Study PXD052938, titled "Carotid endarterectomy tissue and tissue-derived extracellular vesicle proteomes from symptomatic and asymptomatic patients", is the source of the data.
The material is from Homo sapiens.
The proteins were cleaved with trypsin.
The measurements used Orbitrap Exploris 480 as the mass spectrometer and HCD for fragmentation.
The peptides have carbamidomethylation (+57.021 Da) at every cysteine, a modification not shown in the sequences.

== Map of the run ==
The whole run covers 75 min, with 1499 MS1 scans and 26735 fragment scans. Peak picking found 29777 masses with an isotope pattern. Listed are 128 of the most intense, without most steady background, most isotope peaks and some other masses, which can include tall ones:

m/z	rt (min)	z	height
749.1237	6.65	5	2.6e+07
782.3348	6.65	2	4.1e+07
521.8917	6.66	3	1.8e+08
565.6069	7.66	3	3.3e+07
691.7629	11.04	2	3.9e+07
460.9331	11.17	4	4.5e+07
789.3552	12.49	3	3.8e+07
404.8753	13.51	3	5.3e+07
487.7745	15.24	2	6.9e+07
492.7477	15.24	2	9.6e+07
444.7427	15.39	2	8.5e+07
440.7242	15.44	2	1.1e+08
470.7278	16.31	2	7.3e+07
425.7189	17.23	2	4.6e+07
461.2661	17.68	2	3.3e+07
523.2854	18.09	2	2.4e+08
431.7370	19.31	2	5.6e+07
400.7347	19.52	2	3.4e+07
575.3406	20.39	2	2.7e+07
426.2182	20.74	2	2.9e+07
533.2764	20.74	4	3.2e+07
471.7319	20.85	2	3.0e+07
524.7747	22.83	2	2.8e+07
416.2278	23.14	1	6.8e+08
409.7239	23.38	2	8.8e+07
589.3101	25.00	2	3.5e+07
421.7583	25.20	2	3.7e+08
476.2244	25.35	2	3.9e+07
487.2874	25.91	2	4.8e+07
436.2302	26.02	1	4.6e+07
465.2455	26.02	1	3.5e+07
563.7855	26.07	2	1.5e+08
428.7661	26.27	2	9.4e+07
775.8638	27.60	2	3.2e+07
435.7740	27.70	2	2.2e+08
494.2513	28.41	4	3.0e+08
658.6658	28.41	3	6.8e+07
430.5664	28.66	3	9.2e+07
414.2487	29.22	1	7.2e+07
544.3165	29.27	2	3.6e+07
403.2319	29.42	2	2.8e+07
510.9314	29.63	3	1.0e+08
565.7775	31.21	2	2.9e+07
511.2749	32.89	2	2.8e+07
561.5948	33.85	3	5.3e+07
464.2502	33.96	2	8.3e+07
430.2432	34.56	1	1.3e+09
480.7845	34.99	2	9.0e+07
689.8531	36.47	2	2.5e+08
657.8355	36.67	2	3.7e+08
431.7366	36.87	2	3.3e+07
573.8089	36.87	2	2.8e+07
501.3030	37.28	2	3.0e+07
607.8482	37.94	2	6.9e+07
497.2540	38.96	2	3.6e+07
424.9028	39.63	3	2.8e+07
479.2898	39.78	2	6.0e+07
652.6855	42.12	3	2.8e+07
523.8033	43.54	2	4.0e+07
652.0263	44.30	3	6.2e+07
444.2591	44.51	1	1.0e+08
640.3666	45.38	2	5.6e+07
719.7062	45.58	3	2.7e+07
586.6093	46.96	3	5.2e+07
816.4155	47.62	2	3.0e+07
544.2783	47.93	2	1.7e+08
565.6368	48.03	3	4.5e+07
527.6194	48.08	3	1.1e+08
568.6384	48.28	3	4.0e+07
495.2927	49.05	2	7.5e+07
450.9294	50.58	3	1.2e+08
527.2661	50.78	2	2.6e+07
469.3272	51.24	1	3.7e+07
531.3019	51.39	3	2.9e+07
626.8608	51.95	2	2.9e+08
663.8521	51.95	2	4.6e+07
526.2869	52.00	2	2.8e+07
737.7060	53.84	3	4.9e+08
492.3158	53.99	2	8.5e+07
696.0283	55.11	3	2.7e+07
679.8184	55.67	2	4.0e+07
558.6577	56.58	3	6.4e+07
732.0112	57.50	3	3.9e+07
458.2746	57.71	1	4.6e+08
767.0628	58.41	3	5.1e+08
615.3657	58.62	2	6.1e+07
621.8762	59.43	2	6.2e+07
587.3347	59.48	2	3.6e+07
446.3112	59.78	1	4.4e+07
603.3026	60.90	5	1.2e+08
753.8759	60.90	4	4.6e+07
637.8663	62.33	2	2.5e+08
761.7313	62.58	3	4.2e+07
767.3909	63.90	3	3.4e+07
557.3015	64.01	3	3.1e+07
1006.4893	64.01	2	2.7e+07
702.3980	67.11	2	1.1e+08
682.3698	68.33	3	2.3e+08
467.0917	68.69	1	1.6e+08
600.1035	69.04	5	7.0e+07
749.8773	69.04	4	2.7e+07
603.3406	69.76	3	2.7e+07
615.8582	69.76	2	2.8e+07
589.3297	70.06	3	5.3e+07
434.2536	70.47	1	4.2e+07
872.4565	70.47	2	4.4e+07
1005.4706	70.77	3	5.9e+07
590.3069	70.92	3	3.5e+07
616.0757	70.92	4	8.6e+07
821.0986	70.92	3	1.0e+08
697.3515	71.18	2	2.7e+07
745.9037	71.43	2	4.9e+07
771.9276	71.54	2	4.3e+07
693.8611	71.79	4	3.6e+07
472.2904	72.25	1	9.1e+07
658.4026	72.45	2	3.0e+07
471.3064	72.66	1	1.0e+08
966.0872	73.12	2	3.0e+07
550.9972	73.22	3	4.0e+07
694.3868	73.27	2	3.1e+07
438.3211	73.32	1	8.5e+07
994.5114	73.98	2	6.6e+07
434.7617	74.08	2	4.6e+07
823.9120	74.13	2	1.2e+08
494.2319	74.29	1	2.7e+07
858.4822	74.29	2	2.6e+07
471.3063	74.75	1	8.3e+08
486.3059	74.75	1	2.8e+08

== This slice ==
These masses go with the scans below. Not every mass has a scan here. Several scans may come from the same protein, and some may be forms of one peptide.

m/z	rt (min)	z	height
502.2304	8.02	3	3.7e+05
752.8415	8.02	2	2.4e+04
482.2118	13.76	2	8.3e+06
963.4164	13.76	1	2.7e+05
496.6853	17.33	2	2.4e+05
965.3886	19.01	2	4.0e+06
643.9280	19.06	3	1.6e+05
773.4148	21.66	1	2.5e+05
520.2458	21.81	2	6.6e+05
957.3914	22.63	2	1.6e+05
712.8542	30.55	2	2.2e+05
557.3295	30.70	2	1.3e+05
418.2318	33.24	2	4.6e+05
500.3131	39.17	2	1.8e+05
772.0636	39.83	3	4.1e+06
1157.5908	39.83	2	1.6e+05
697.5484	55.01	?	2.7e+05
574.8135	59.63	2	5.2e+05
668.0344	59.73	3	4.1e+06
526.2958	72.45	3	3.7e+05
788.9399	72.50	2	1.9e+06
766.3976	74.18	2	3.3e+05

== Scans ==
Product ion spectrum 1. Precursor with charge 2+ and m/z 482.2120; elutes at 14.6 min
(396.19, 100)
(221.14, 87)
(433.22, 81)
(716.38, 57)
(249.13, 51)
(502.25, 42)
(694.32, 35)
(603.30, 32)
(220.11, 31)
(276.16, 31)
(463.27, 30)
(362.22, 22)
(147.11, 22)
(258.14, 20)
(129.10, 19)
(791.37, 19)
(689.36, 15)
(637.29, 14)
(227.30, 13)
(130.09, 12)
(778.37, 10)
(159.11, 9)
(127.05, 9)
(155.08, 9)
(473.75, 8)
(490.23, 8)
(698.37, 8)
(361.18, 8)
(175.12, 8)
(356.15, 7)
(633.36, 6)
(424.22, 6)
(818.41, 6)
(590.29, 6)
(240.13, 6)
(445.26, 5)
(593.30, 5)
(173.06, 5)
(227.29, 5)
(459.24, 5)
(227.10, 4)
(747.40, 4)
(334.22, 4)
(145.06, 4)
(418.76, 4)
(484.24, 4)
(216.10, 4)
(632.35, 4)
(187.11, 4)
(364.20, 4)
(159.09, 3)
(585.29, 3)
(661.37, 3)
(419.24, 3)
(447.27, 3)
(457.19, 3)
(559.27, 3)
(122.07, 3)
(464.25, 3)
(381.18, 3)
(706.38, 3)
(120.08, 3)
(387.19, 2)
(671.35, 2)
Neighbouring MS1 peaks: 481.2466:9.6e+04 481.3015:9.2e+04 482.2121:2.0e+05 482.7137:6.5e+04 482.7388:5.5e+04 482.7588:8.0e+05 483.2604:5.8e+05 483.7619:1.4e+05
Putative peptide: GDPGFEGER - confident, 99%
Protein: Collagen alpha-1(VI) chain (COL6A1, P12109)
Assigned peaks: imm F = 120.08, a2 = 145.06, b2 = 173.06, y1 = 175.12, y3 = 361.18, y7-H2O^2 = 387.19, y7^2 = 396.19, y4 = 490.23, y5 = 637.29, y6 = 694.32, y7 = 791.37

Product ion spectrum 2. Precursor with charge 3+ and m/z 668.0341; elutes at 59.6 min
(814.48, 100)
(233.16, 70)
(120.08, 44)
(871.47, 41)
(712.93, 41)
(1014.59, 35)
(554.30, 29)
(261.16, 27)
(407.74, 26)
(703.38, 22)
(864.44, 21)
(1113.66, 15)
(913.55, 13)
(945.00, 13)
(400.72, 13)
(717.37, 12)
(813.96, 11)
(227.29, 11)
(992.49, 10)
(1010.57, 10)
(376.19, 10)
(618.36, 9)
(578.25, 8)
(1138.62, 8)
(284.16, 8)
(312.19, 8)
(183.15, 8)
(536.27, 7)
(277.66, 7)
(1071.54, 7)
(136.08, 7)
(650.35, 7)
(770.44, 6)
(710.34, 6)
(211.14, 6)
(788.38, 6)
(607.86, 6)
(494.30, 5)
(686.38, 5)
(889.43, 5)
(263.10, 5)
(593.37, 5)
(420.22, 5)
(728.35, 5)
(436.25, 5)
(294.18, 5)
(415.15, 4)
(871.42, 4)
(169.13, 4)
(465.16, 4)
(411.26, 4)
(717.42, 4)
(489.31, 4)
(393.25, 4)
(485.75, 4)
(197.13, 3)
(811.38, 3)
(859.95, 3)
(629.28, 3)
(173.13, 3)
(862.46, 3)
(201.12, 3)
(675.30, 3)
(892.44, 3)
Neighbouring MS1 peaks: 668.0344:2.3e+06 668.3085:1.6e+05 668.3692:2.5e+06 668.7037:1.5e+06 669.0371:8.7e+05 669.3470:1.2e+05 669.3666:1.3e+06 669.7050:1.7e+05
Putative peptide: LFDSDPITVTVPVEVSRK - confident, 99%
Protein: Clusterin (CLU, P10909)
Assigned peaks: imm F = 120.08, internal VP-CO = 169.13, internal TV-CO = 173.13, internal PI-CO = 183.15, internal VP = 197.13, internal TV = 201.12, internal PI = 211.14, a2 = 233.16, b2 = 261.16, internal FD = 263.10, internal PIT-H2O = 294.18, internal PIT = 312.19, b3 = 376.19, y7^2 = 407.74, internal PITV = 411.26, internal DSDP = 415.15, internal FDSD = 465.16, y4 = 489.31, b5 = 578.25, y11^2 = 607.86, y5 = 618.36, b6 = 675.30, y13^2 = 712.93, y6 = 717.42, y14^2 = 770.44, b7 = 788.38, y15^2 = 813.96, y7 = 814.48, y16-H2O^2 = 862.46, b8-H2O = 871.42, y16^2 = 871.47, b8 = 889.43, y8 = 913.55, y17^2 = 945.00, y9 = 1014.59, b10-H2O = 1071.54, y10 = 1113.66
Probably co-isolated: SPVPPGPAPPLQFYPQGPR (3+, m/z 668.02): b3 = 284.16, y5 = 554.30, b8 = 703.38, y6 = 717.37, y7 = 864.44, y8 = 992.49, b11 = 1010.57, b12 = 1138.62

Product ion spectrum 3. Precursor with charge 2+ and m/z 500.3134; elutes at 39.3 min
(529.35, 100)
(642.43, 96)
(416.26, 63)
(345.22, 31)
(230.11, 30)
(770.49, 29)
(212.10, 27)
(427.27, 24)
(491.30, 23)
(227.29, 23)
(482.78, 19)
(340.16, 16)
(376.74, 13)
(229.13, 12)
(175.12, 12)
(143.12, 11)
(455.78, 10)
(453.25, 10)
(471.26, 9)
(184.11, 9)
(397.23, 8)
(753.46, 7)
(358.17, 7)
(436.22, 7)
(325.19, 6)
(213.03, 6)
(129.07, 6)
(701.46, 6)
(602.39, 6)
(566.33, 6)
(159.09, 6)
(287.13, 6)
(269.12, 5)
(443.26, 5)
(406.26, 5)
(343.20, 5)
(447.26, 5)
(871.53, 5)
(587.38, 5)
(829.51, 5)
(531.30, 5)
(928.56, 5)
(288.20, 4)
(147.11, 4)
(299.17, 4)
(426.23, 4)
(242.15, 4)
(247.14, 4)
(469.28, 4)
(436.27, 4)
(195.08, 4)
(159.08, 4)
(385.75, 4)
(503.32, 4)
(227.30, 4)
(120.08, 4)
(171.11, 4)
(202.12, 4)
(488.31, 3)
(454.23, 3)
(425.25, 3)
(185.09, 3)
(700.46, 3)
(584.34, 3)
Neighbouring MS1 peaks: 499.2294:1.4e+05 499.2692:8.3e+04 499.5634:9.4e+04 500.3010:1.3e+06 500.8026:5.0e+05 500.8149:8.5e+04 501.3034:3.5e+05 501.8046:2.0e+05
Putative peptide: GIQVVSVGIK - probable, 85%
Protein: Collagen alpha-1(VI) chain (COL6A1, P12109)
Assigned peaks: a2 = 143.12, y1 = 147.11, b2 = 171.11, b3 = 299.17, y8-H2O^2 = 406.26, y5 = 503.32, b6-H2O = 566.33, b6 = 584.34, y6 = 602.39, y7 = 701.46, y8 = 829.51

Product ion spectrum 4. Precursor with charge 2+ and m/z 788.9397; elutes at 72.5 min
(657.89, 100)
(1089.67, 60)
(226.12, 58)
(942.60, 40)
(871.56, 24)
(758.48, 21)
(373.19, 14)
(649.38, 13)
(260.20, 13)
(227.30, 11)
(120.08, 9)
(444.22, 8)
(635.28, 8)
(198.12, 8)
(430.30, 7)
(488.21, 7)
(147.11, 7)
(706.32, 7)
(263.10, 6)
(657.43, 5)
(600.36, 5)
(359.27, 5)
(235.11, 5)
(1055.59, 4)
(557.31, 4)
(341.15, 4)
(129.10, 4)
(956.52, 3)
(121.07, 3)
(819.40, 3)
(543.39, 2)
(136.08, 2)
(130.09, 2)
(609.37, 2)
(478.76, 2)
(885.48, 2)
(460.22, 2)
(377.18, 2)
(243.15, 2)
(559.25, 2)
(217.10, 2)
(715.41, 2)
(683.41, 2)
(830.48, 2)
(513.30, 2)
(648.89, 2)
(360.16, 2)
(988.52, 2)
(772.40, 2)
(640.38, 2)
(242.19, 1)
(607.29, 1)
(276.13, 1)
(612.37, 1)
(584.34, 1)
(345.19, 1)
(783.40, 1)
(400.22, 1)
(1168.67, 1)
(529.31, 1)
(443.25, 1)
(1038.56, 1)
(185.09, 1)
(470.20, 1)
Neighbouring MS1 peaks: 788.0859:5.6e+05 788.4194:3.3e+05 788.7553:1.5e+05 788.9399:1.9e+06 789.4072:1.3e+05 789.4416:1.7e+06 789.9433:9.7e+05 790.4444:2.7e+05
Putative peptide: FDPQFALTNIAVLK - confident, 99%
Protein: HLA class II histocompatibility antigen, DQ alpha 1 chain (HLA-DQA1, P01909)
Assigned peaks: imm F = 120.08, y1-H2O = 129.10, y1-NH3 = 130.09, y1 = 147.11, internal PQ-CO = 198.12, internal PQ = 226.12, a2 = 235.11, y2-H2O = 242.19, y2 = 260.20, b2 = 263.10, internal QF = 276.13, internal DPQ = 341.15, y3 = 359.27, b3 = 360.16, internal PQF = 373.19, internal ALTN = 400.22, y4 = 430.30, internal PQFA = 444.22, a4 = 460.22, b4-H2O = 470.20, b4 = 488.21, y5 = 543.39, internal PQFAL = 557.31, y11-H2O^2 = 600.36, a5 = 607.29, y11^2 = 609.37, b5 = 635.28, y12-H2O^2 = 648.89, y12-NH3^2 = 649.38, y6 = 657.43, y12^2 = 657.89, b6 = 706.32, y13^2 = 715.41, y7 = 758.48, b7 = 819.40, y8 = 871.56, y9 = 942.60, y10 = 1089.67

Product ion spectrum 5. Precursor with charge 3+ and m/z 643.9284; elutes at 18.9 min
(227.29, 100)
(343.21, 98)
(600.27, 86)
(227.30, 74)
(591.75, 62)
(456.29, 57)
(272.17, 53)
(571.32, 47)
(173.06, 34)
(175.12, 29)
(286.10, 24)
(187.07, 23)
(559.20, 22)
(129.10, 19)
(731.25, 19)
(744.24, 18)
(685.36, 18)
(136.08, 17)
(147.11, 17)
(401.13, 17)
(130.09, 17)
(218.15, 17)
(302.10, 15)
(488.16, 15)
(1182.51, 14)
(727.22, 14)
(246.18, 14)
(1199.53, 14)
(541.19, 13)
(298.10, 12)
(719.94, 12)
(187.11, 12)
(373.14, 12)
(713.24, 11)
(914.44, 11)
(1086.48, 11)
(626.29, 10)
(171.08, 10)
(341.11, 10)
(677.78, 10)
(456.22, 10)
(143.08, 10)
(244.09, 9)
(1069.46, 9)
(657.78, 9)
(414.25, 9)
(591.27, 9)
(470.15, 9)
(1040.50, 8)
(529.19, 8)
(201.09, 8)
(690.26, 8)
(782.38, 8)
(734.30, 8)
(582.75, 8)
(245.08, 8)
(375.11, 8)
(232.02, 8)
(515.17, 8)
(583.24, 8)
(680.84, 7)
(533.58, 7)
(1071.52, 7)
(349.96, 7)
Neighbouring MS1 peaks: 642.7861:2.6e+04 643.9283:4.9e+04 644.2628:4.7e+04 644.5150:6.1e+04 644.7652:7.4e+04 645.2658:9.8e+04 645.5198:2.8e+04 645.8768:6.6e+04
Putative peptide: GDEGEAGDP(ox)GDDNNDIAPR - probable, 90%
Protein: Collagen alpha-1(VI) chain (COL6A1, P12109)
Assigned peaks: internal P(ox)G-CO = 143.08, internal P(ox)G = 171.08, b2 = 173.06, y1 = 175.12, internal EG = 187.07, internal EA = 201.09, internal AGD = 244.09, internal DE = 245.08, y2 = 272.17, internal GDP(ox) = 286.10, b3 = 302.10, b4-H2O = 341.11, y3 = 343.21, internal EAGD = 373.14, internal DP(ox)GD = 401.13, y4 = 456.29, b5-H2O = 470.15, b5 = 488.16, internal P(ox)GDDN = 515.17, b6-H2O = 541.19, b6 = 559.20, y5 = 571.32, y11-H2O^2 = 591.27, y11-NH3^2 = 591.75, y11^2 = 600.27, y12^2 = 657.78, y13-NH3^2 = 677.78, y6 = 685.36, b8-H2O = 713.24, b8 = 731.25, y7-NH3 = 782.38, y8 = 914.44, y10-NH3 = 1069.46, y10 = 1086.48, y11-NH3 = 1182.51, y11 = 1199.53

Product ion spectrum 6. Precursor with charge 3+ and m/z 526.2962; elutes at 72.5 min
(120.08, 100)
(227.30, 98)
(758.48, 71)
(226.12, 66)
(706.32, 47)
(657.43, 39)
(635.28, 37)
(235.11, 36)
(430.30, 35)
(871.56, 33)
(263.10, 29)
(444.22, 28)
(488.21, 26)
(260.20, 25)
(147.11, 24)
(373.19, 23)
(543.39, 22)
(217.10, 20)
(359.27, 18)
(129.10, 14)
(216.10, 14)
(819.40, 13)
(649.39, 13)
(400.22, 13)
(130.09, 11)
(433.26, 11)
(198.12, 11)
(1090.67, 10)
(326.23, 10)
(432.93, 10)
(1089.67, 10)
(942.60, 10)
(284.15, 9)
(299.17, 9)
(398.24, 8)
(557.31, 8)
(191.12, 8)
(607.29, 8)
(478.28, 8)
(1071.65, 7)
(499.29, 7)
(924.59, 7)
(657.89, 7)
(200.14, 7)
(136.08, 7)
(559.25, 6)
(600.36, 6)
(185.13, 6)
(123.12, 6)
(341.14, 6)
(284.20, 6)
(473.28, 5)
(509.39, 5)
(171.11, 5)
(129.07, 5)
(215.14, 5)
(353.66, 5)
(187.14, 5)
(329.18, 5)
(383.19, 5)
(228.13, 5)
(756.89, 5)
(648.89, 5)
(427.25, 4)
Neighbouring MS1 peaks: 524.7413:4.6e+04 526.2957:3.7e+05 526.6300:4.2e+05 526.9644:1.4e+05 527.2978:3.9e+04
Same neutral mass as scan 4, in a different charge state and at about the same time. Recurring here: that scan's y4, y5, y6, y7, y8, y9, y10 and y12^2.
Putative peptide: FDPQFALTNIAVLK - confident, 99%
Protein: HLA class II histocompatibility antigen, DQ alpha 1 chain (HLA-DQA1, P01909)
Assigned peaks: imm F = 120.08, y1-H2O = 129.10, y1-NH3 = 130.09, y1 = 147.11, internal AV = 171.11, internal AL = 185.13, internal LT-CO = 187.14, internal PQ-CO = 198.12, internal NI-CO = 200.14, internal LT = 215.14, internal TN = 216.10, internal PQ = 226.12, internal NI = 228.13, a2 = 235.11, y2 = 260.20, b2 = 263.10, internal IAV = 284.20, internal NIA = 299.17, internal LTN = 329.18, internal DPQ = 341.14, y3 = 359.27, internal PQF = 373.19, internal NIAV = 398.24, internal ALTN = 400.22, y4 = 430.30, internal PQFA = 444.22, b4 = 488.21, y5 = 543.39, internal PQFAL = 557.31, y11-H2O^2 = 600.36, a5 = 607.29, b5 = 635.28, y12-H2O^2 = 648.89, y6 = 657.43, y12^2 = 657.89, b6 = 706.32, y7 = 758.48, b7 = 819.40, y8 = 871.56, y9-H2O = 924.59, y9 = 942.60, y10-H2O = 1071.65, y10 = 1089.67, y10 M+1 = 1090.67

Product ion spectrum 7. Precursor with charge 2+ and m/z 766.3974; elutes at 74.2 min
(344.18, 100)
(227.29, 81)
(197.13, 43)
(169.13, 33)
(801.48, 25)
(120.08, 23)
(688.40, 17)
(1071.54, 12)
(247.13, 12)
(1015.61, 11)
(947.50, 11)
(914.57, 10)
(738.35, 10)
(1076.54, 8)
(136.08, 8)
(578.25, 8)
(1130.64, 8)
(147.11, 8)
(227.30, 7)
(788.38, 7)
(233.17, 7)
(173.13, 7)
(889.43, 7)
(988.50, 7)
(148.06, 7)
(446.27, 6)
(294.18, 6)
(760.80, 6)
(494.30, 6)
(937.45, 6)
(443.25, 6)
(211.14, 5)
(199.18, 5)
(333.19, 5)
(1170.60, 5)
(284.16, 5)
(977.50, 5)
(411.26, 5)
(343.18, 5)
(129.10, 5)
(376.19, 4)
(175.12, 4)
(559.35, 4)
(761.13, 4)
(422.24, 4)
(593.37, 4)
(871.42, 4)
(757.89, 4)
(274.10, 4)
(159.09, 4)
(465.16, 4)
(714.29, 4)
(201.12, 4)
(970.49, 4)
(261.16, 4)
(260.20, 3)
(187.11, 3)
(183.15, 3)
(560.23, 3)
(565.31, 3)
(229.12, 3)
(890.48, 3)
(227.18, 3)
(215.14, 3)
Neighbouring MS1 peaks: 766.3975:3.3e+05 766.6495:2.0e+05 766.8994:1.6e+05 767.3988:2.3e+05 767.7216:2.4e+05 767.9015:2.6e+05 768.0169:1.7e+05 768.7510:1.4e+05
Against scan 2, the neutral mass is about 470.30 Da lighter. Shared peaks include scan 2's b2, b3, b5, b7 and b8. Shifted by that mass: that scan's y5 to 148.06 (y1 here), y6 to 247.13 (y2 here), y7 to 344.18 (y3 here), y8 to 443.25 (y4 here).
Putative peptide: LFDSDPITVTVPVE - confident, 99%
Protein: Clusterin (CLU, P10909)
Assigned peaks: imm F = 120.08, y1 = 148.06, y2-H2O = 229.12, a2 = 233.17, y2 = 247.13, b2 = 261.16, y3 = 344.18, b3 = 376.19, internal PITV = 411.26, y4 = 443.25, internal FDSD = 465.16, b5-H2O = 560.23, b5 = 578.25, prec-NH3^2 = 757.89, b7 = 788.38, b8-H2O = 871.42, b8 = 889.43, b9-H2O = 970.49, b9 = 988.50, b10-H2O = 1071.54, b11-H2O = 1170.60

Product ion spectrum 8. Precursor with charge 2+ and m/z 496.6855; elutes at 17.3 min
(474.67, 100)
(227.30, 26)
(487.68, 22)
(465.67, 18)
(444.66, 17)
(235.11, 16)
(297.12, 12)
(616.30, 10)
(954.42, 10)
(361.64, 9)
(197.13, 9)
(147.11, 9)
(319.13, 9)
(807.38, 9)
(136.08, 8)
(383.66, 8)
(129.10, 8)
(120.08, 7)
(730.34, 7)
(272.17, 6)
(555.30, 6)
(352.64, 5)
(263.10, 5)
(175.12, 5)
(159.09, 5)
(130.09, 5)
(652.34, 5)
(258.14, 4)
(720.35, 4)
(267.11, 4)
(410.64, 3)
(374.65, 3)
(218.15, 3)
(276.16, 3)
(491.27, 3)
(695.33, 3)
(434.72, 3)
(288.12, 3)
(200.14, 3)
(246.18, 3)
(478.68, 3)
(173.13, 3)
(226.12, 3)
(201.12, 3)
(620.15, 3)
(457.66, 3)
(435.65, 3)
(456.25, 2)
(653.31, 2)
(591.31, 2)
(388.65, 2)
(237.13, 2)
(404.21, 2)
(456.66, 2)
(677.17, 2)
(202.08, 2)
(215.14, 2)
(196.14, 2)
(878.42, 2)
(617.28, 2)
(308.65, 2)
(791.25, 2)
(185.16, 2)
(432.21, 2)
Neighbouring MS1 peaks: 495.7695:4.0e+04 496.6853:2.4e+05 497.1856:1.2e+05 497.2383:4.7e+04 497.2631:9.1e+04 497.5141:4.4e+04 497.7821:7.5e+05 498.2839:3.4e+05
Putative peptide: unassigned

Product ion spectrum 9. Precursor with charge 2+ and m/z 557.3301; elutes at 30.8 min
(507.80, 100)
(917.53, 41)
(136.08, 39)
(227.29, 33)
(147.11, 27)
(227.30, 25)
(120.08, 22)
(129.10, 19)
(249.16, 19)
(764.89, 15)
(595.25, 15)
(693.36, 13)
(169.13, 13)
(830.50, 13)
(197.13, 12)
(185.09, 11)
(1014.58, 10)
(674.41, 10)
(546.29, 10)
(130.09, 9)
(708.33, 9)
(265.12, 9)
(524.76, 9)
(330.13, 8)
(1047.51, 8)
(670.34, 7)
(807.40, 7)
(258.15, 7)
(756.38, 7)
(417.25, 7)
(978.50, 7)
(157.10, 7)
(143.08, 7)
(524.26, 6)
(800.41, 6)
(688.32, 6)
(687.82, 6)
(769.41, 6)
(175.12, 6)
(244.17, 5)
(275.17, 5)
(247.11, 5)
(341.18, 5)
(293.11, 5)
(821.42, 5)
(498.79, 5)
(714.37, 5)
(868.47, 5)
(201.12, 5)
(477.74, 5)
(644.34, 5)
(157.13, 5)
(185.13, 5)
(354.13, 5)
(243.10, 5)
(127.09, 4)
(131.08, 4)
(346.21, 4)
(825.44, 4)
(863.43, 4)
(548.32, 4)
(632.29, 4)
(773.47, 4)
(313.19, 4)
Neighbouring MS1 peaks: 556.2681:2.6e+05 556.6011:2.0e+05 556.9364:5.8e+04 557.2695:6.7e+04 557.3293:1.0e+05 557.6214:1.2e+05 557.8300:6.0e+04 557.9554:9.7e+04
Putative peptide: VPSGVTEVVVK - confident, 99%
Protein: Clusterin (CLU, P10909)
Assigned peaks: y1-H2O = 129.10, y1-NH3 = 130.09, y1 = 147.11, a2 = 169.13, b2 = 197.13, internal GVT = 258.15, a4 = 313.19, b4 = 341.18, y10-H2O^2 = 498.79, y10^2 = 507.80, prec-H2O^2 = 548.32, b7 = 670.34, y6 = 674.41, b8 = 769.41, y7 = 773.47, y8 = 830.50, b9 = 868.47, y9 = 917.53, y10 = 1014.58

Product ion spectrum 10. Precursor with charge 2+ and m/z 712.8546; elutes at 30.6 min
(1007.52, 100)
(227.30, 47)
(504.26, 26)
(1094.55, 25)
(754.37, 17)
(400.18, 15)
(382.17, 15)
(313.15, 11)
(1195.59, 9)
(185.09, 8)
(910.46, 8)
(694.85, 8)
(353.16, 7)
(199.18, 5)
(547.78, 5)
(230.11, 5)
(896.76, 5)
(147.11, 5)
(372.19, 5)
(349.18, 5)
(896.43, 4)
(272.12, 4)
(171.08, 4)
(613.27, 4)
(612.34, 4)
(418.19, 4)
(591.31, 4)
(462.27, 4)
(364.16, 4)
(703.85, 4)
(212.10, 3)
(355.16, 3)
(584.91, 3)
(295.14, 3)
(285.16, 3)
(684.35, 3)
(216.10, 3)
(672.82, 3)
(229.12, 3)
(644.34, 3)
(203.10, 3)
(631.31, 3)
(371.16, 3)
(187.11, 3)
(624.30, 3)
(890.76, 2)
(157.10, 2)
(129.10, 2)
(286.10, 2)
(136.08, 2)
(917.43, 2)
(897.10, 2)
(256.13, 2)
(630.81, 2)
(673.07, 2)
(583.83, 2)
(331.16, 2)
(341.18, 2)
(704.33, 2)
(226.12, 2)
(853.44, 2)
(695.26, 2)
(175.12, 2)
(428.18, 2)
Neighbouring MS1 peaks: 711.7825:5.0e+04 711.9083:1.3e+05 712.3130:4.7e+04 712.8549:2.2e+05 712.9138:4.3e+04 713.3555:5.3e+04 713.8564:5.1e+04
Putative peptide: GATTSPGVYELSSR - confident, 99%
Protein: IgGFc-binding protein (FCGBP, Q9Y6R7)
Assigned peaks: internal GV-CO = 129.10, imm Y = 136.08, internal GV = 157.10, y1 = 175.12, internal SP = 185.09, internal TT = 203.10, b3-H2O = 212.10, b3 = 230.11, b4-H2O = 313.15, b4 = 331.16, internal SPGV = 341.18, y3 = 349.18, b5-H2O = 400.18, b5 = 418.19, y4 = 462.27, y9^2 = 504.26, y10^2 = 547.78, y5 = 591.31, y13^2 = 684.35, prec-H2O^2 = 703.85, y6 = 754.37, y7 = 853.44, y8 = 910.46, y9 = 1007.52, y10 = 1094.55, y11 = 1195.59

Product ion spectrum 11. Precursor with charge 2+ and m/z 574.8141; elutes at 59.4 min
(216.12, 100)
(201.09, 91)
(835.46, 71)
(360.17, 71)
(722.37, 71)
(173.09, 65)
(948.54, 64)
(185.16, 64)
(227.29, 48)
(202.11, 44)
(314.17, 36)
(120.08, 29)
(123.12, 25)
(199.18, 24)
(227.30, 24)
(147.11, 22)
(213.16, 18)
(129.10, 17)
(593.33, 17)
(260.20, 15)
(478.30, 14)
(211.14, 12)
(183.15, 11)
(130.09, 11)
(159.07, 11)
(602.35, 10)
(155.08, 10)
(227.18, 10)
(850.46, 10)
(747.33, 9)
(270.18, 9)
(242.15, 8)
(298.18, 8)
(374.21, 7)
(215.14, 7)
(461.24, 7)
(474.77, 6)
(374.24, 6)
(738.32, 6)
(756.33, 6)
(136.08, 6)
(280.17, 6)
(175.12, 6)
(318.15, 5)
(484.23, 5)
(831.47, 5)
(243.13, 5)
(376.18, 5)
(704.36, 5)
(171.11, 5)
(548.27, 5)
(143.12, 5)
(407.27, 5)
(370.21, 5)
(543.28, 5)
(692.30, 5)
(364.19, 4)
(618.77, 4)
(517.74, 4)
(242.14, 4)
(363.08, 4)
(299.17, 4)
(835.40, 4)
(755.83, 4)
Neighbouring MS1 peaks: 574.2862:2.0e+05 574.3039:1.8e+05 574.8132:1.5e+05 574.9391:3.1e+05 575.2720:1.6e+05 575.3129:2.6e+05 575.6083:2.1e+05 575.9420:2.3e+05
Putative peptide: AELLEDAFLK - confident, 99%
Protein: Collagen alpha-1(VI) chain (COL6A1, P12109)
Assigned peaks: imm F = 120.08, y1-H2O = 129.10, y1-NH3 = 130.09, y1 = 147.11, a2 = 173.09, internal LL-CO = 199.18, b2 = 201.09, internal EL-CO = 215.14, internal LL = 227.18, internal EL = 243.13, y2 = 260.20, b3 = 314.17, y3 = 407.27, y8^2 = 474.77, y4 = 478.30, y5 = 593.33, y6-H2O = 704.36, y6 = 722.37, y7 = 835.46, y8 = 948.54

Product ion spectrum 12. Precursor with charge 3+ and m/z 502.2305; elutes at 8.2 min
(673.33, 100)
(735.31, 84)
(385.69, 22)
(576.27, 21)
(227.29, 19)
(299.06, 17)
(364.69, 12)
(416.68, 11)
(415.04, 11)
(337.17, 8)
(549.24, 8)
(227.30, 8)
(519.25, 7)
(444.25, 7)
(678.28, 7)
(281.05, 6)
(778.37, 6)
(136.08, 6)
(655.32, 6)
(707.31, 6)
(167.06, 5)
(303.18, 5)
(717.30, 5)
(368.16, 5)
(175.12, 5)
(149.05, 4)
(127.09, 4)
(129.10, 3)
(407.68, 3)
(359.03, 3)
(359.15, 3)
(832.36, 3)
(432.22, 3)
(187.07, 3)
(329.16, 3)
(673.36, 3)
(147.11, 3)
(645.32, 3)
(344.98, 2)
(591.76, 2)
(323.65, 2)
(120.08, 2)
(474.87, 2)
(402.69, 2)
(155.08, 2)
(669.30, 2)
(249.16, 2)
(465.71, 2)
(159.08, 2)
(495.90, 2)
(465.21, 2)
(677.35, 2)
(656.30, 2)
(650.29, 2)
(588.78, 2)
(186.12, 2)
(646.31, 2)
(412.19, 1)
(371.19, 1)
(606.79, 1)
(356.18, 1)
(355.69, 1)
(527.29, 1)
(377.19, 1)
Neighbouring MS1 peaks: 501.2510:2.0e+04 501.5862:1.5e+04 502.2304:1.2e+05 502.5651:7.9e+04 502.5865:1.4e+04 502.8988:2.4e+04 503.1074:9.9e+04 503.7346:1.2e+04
Putative peptide: GYRGDEGPPGSEGAR - confident, 99%
Protein: Collagen alpha-1(VI) chain (COL6A1, P12109)
Assigned peaks: internal GP-CO = 127.09, imm Y = 136.08, internal GP = 155.08, internal EG-CO = 159.08, y1 = 175.12, internal EG = 187.07, y3 = 303.18, internal RGD = 329.16, y7^2 = 337.17, b7-H2O^2 = 359.15, b7^2 = 368.16, b3 = 377.19, y8^2 = 385.69, b8-H2O^2 = 407.68, b8^2 = 416.68, y4 = 432.22, b9^2 = 465.21, b9^2 M+1 = 465.71, y5 = 519.25, b5 = 549.24, y6 = 576.27, a6 = 650.29, y7-H2O = 655.32, y7-NH3 = 656.30, y7 = 673.33, b6 = 678.28, a7 = 707.31, b7-H2O = 717.30, b7 = 735.31, b8 = 832.36

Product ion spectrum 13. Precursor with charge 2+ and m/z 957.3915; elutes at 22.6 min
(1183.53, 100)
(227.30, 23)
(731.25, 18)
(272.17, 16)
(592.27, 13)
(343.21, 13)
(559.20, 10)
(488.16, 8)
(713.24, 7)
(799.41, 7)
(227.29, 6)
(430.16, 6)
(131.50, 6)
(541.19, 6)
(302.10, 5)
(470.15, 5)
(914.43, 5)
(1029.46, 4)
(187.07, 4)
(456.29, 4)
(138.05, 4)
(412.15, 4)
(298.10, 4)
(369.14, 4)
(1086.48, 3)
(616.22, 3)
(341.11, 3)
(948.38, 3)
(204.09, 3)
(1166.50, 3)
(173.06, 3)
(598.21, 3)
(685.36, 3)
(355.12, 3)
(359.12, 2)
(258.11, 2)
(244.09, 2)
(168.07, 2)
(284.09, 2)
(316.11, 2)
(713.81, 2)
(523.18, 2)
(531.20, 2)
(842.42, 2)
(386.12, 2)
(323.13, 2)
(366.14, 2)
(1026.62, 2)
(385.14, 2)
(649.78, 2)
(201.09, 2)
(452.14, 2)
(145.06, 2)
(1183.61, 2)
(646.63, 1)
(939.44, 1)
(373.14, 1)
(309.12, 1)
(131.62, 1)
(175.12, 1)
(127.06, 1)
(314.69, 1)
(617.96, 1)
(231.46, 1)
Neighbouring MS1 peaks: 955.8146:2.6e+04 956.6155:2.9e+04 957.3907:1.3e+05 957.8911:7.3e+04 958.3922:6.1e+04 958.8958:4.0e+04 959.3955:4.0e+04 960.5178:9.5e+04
Compared with scan 5, the neutral mass is about 15.99 Da lighter. The peaks in common include scan 5's b8, y1, y2, y3, y4, y6, y8 and y10. Shifted by that mass, divided by the ion's charge: that scan's y11 to 1183.53, y11^2 to 592.27, y12^2 to 649.78.
Putative peptide: GDEGEAGDPGDDNNDIAPR - confident, 99%
Protein: Collagen alpha-1(VI) chain (COL6A1, P12109)
Assigned peaks: a2 = 145.06, b2 = 173.06, y1 = 175.12, internal EG = 187.07, internal EA = 201.09, internal AGD = 244.09, internal GEA = 258.11, y2 = 272.17, b3-H2O = 284.09, internal EGE-H2O = 298.10, b3 = 302.10, internal EGE = 316.11, b4-H2O = 341.11, y3 = 343.21, b4 = 359.12, internal EAGD = 373.14, internal DPGD = 385.14, y4 = 456.29, b5-H2O = 470.15, b5 = 488.16, a6 = 531.20, b6-H2O = 541.19, b6 = 559.20, y11^2 = 592.27, b7-H2O = 598.21, b7 = 616.22, y12^2 = 649.78, y6 = 685.36, b8-H2O = 713.24, y14^2 = 713.81, b8 = 731.25, y7 = 799.41, y8 = 914.43, prec-H2O^2 = 948.38, y9 = 1029.46, y10 = 1086.48, y11-NH3 = 1166.50, y11 = 1183.53

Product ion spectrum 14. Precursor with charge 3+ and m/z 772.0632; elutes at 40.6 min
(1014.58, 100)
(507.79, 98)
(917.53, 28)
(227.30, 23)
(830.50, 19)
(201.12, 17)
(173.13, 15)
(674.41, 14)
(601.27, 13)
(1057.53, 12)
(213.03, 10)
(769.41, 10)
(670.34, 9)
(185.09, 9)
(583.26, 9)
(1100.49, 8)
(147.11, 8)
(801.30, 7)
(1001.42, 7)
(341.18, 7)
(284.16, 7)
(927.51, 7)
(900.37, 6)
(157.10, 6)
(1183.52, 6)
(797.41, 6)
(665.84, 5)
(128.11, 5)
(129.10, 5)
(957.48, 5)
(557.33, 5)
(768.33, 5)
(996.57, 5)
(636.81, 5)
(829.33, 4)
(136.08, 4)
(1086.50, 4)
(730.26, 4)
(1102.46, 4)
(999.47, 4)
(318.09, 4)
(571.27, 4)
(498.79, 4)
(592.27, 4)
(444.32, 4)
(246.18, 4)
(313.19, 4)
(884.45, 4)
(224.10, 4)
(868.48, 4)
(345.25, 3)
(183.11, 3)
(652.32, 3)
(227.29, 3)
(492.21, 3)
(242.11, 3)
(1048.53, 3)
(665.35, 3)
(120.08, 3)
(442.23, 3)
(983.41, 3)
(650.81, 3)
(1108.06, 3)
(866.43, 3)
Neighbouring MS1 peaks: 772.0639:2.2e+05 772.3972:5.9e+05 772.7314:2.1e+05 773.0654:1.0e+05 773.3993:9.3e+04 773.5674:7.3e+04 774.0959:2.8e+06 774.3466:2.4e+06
Against scan 9, this peptide measures about 1200.52 Da heavier. The peaks in common include scan 9's y1, y6, y8, y9, y10 and y10^2.
Putative peptide: VTTVASHTSDSDVPSGVTEVVVK - confident, 99%
Protein: Clusterin (CLU, P10909)
Assigned peaks: y1-H2O = 129.10, y1 = 147.11, internal GV = 157.10, y3^2 = 173.13, b2-H2O = 183.11, internal PS = 185.09, b2 = 201.12, internal PSG-H2O = 224.10, internal PSG = 242.11, y2 = 246.18, b3-H2O = 284.16, internal DSD = 318.09, internal VPSG = 341.18, y3 = 345.25, internal PSGVT = 442.23, y4 = 444.32, y10-H2O^2 = 498.79, y10^2 = 507.79, y11^2 = 557.33, internal PSGVTE = 571.27, b12-H2O^2 = 592.27, b12^2 = 601.27, b13^2 = 650.81, y6 = 674.41, b8 = 797.41, y8 = 830.50, b9-H2O = 866.43, b9 = 884.45, y9 = 917.53, y19^2 = 957.48, y10-H2O = 996.57, b10 = 999.47, y10 = 1014.58, y21-H2O^2 = 1048.53, y21^2 = 1057.53, b11 = 1086.50, y22^2 = 1108.06, b12-H2O = 1183.52

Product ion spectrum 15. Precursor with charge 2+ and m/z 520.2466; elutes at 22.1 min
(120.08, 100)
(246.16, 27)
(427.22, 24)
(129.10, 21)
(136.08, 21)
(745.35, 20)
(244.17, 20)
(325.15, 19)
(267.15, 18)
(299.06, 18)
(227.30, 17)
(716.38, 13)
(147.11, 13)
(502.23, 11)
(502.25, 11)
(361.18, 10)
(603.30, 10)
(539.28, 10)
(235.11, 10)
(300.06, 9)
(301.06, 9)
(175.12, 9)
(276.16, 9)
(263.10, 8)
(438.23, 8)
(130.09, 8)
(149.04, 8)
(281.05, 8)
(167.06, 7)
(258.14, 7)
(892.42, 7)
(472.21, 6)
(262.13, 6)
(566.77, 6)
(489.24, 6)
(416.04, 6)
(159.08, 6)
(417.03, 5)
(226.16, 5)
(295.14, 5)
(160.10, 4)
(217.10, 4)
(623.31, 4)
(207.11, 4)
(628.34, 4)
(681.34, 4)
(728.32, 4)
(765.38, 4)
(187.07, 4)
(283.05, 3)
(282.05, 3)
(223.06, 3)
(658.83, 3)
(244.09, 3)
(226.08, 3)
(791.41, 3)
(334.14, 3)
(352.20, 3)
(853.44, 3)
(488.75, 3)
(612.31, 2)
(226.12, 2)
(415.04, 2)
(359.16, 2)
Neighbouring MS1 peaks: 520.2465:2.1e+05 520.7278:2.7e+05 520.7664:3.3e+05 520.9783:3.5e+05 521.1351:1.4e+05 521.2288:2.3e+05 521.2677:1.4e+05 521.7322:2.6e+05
Putative peptide: FFTREPQD - possible, 40%
Protein: Clusterin (CLU, P10909), if the peptide is right
Assigned peaks: imm F = 120.08, y2-H2O = 244.09, a2 = 267.15, b2 = 295.14, y3 = 359.16, b5 = 681.34, y6-NH3 = 728.32, y6 = 745.35, y7 = 892.42

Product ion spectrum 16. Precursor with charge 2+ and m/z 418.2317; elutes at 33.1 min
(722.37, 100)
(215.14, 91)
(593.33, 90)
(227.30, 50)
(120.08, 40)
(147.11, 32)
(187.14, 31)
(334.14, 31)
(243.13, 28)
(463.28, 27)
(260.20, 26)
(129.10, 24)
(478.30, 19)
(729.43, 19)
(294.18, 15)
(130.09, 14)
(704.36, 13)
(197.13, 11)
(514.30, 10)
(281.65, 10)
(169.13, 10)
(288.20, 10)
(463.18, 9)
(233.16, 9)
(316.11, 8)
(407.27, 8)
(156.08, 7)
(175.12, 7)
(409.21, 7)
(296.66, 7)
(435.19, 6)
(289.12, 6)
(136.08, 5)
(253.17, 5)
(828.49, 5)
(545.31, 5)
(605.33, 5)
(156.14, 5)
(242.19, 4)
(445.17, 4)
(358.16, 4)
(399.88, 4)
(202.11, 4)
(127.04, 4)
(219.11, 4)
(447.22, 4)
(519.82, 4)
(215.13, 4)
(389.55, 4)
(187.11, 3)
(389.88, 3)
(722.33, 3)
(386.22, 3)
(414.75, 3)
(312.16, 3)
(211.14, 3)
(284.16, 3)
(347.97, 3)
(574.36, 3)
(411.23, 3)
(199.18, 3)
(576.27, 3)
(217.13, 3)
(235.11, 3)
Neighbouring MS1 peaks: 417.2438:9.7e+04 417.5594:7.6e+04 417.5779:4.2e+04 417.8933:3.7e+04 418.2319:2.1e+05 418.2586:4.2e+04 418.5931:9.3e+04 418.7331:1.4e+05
Relative to scan 11, the neutral mass is about 313.16 Da lighter. Recurring here: that scan's y1, y2, y3, y4, y5 and y6.
Putative peptide: LEDAFLK - confident, 99%
Protein: Collagen alpha-1(VI) chain (COL6A1, P12109)
Assigned peaks: imm F = 120.08, y1-H2O = 129.10, y1-NH3 = 130.09, y1 = 147.11, a2 = 215.14, internal AF = 219.11, y2-H2O = 242.19, b2 = 243.13, y2 = 260.20, internal EDA = 316.11, internal DAF = 334.14, b3 = 358.16, y3 = 407.27, internal DAFL = 447.22, internal EDAF = 463.18, y4 = 478.30, b5 = 576.27, y5 = 593.33, y6-H2O = 704.36, y6 = 722.37

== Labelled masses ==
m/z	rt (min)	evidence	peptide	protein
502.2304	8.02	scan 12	GYRGDEGPPGSEGAR	COL6A1
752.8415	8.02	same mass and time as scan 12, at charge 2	GYRGDEGPPGSEGAR	COL6A1
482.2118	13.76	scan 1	GDPGFEGER	COL6A1
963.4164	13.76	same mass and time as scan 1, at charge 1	GDPGFEGER	COL6A1
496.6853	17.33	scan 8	unassigned	-
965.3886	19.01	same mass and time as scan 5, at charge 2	GDEGEAGDP(ox)GDDNNDIAPR	COL6A1
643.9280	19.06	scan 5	GDEGEAGDP(ox)GDDNNDIAPR	COL6A1
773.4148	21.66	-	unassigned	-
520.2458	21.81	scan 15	FFTREPQD (only a guess)	CLU, if the peptide is right
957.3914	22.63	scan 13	GDEGEAGDPGDDNNDIAPR	COL6A1
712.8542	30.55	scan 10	GATTSPGVYELSSR	FCGBP
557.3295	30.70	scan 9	VPSGVTEVVVK	CLU
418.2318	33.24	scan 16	LEDAFLK	COL6A1
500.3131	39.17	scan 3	GIQVVSVGIK	COL6A1
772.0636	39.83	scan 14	VTTVASHTSDSDVPSGVTEVVVK	CLU
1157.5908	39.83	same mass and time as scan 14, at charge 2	VTTVASHTSDSDVPSGVTEVVVK	CLU
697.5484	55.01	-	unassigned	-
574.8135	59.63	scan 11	AELLEDAFLK	COL6A1
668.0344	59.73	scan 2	LFDSDPITVTVPVEVSRK	CLU
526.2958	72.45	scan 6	FDPQFALTNIAVLK	HLA-DQA1
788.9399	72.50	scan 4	FDPQFALTNIAVLK	HLA-DQA1
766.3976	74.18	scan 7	LFDSDPITVTVPVE	CLU

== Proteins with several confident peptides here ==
- Scans 1, 3, 5, 11, 12, 13 and 16: 6 peptides of Collagen alpha-1(VI) chain (COL6A1, P12109). These scans cover residues 263-271, 476-490, 547-565, 748-757 and 794-803 of its 1028 residues.
- Scans 2, 7, 9 and 14: 4 peptides of Clusterin (CLU, P10909). These scans cover residues 386-426 of its 449 residues. Scan 15 may belong here too.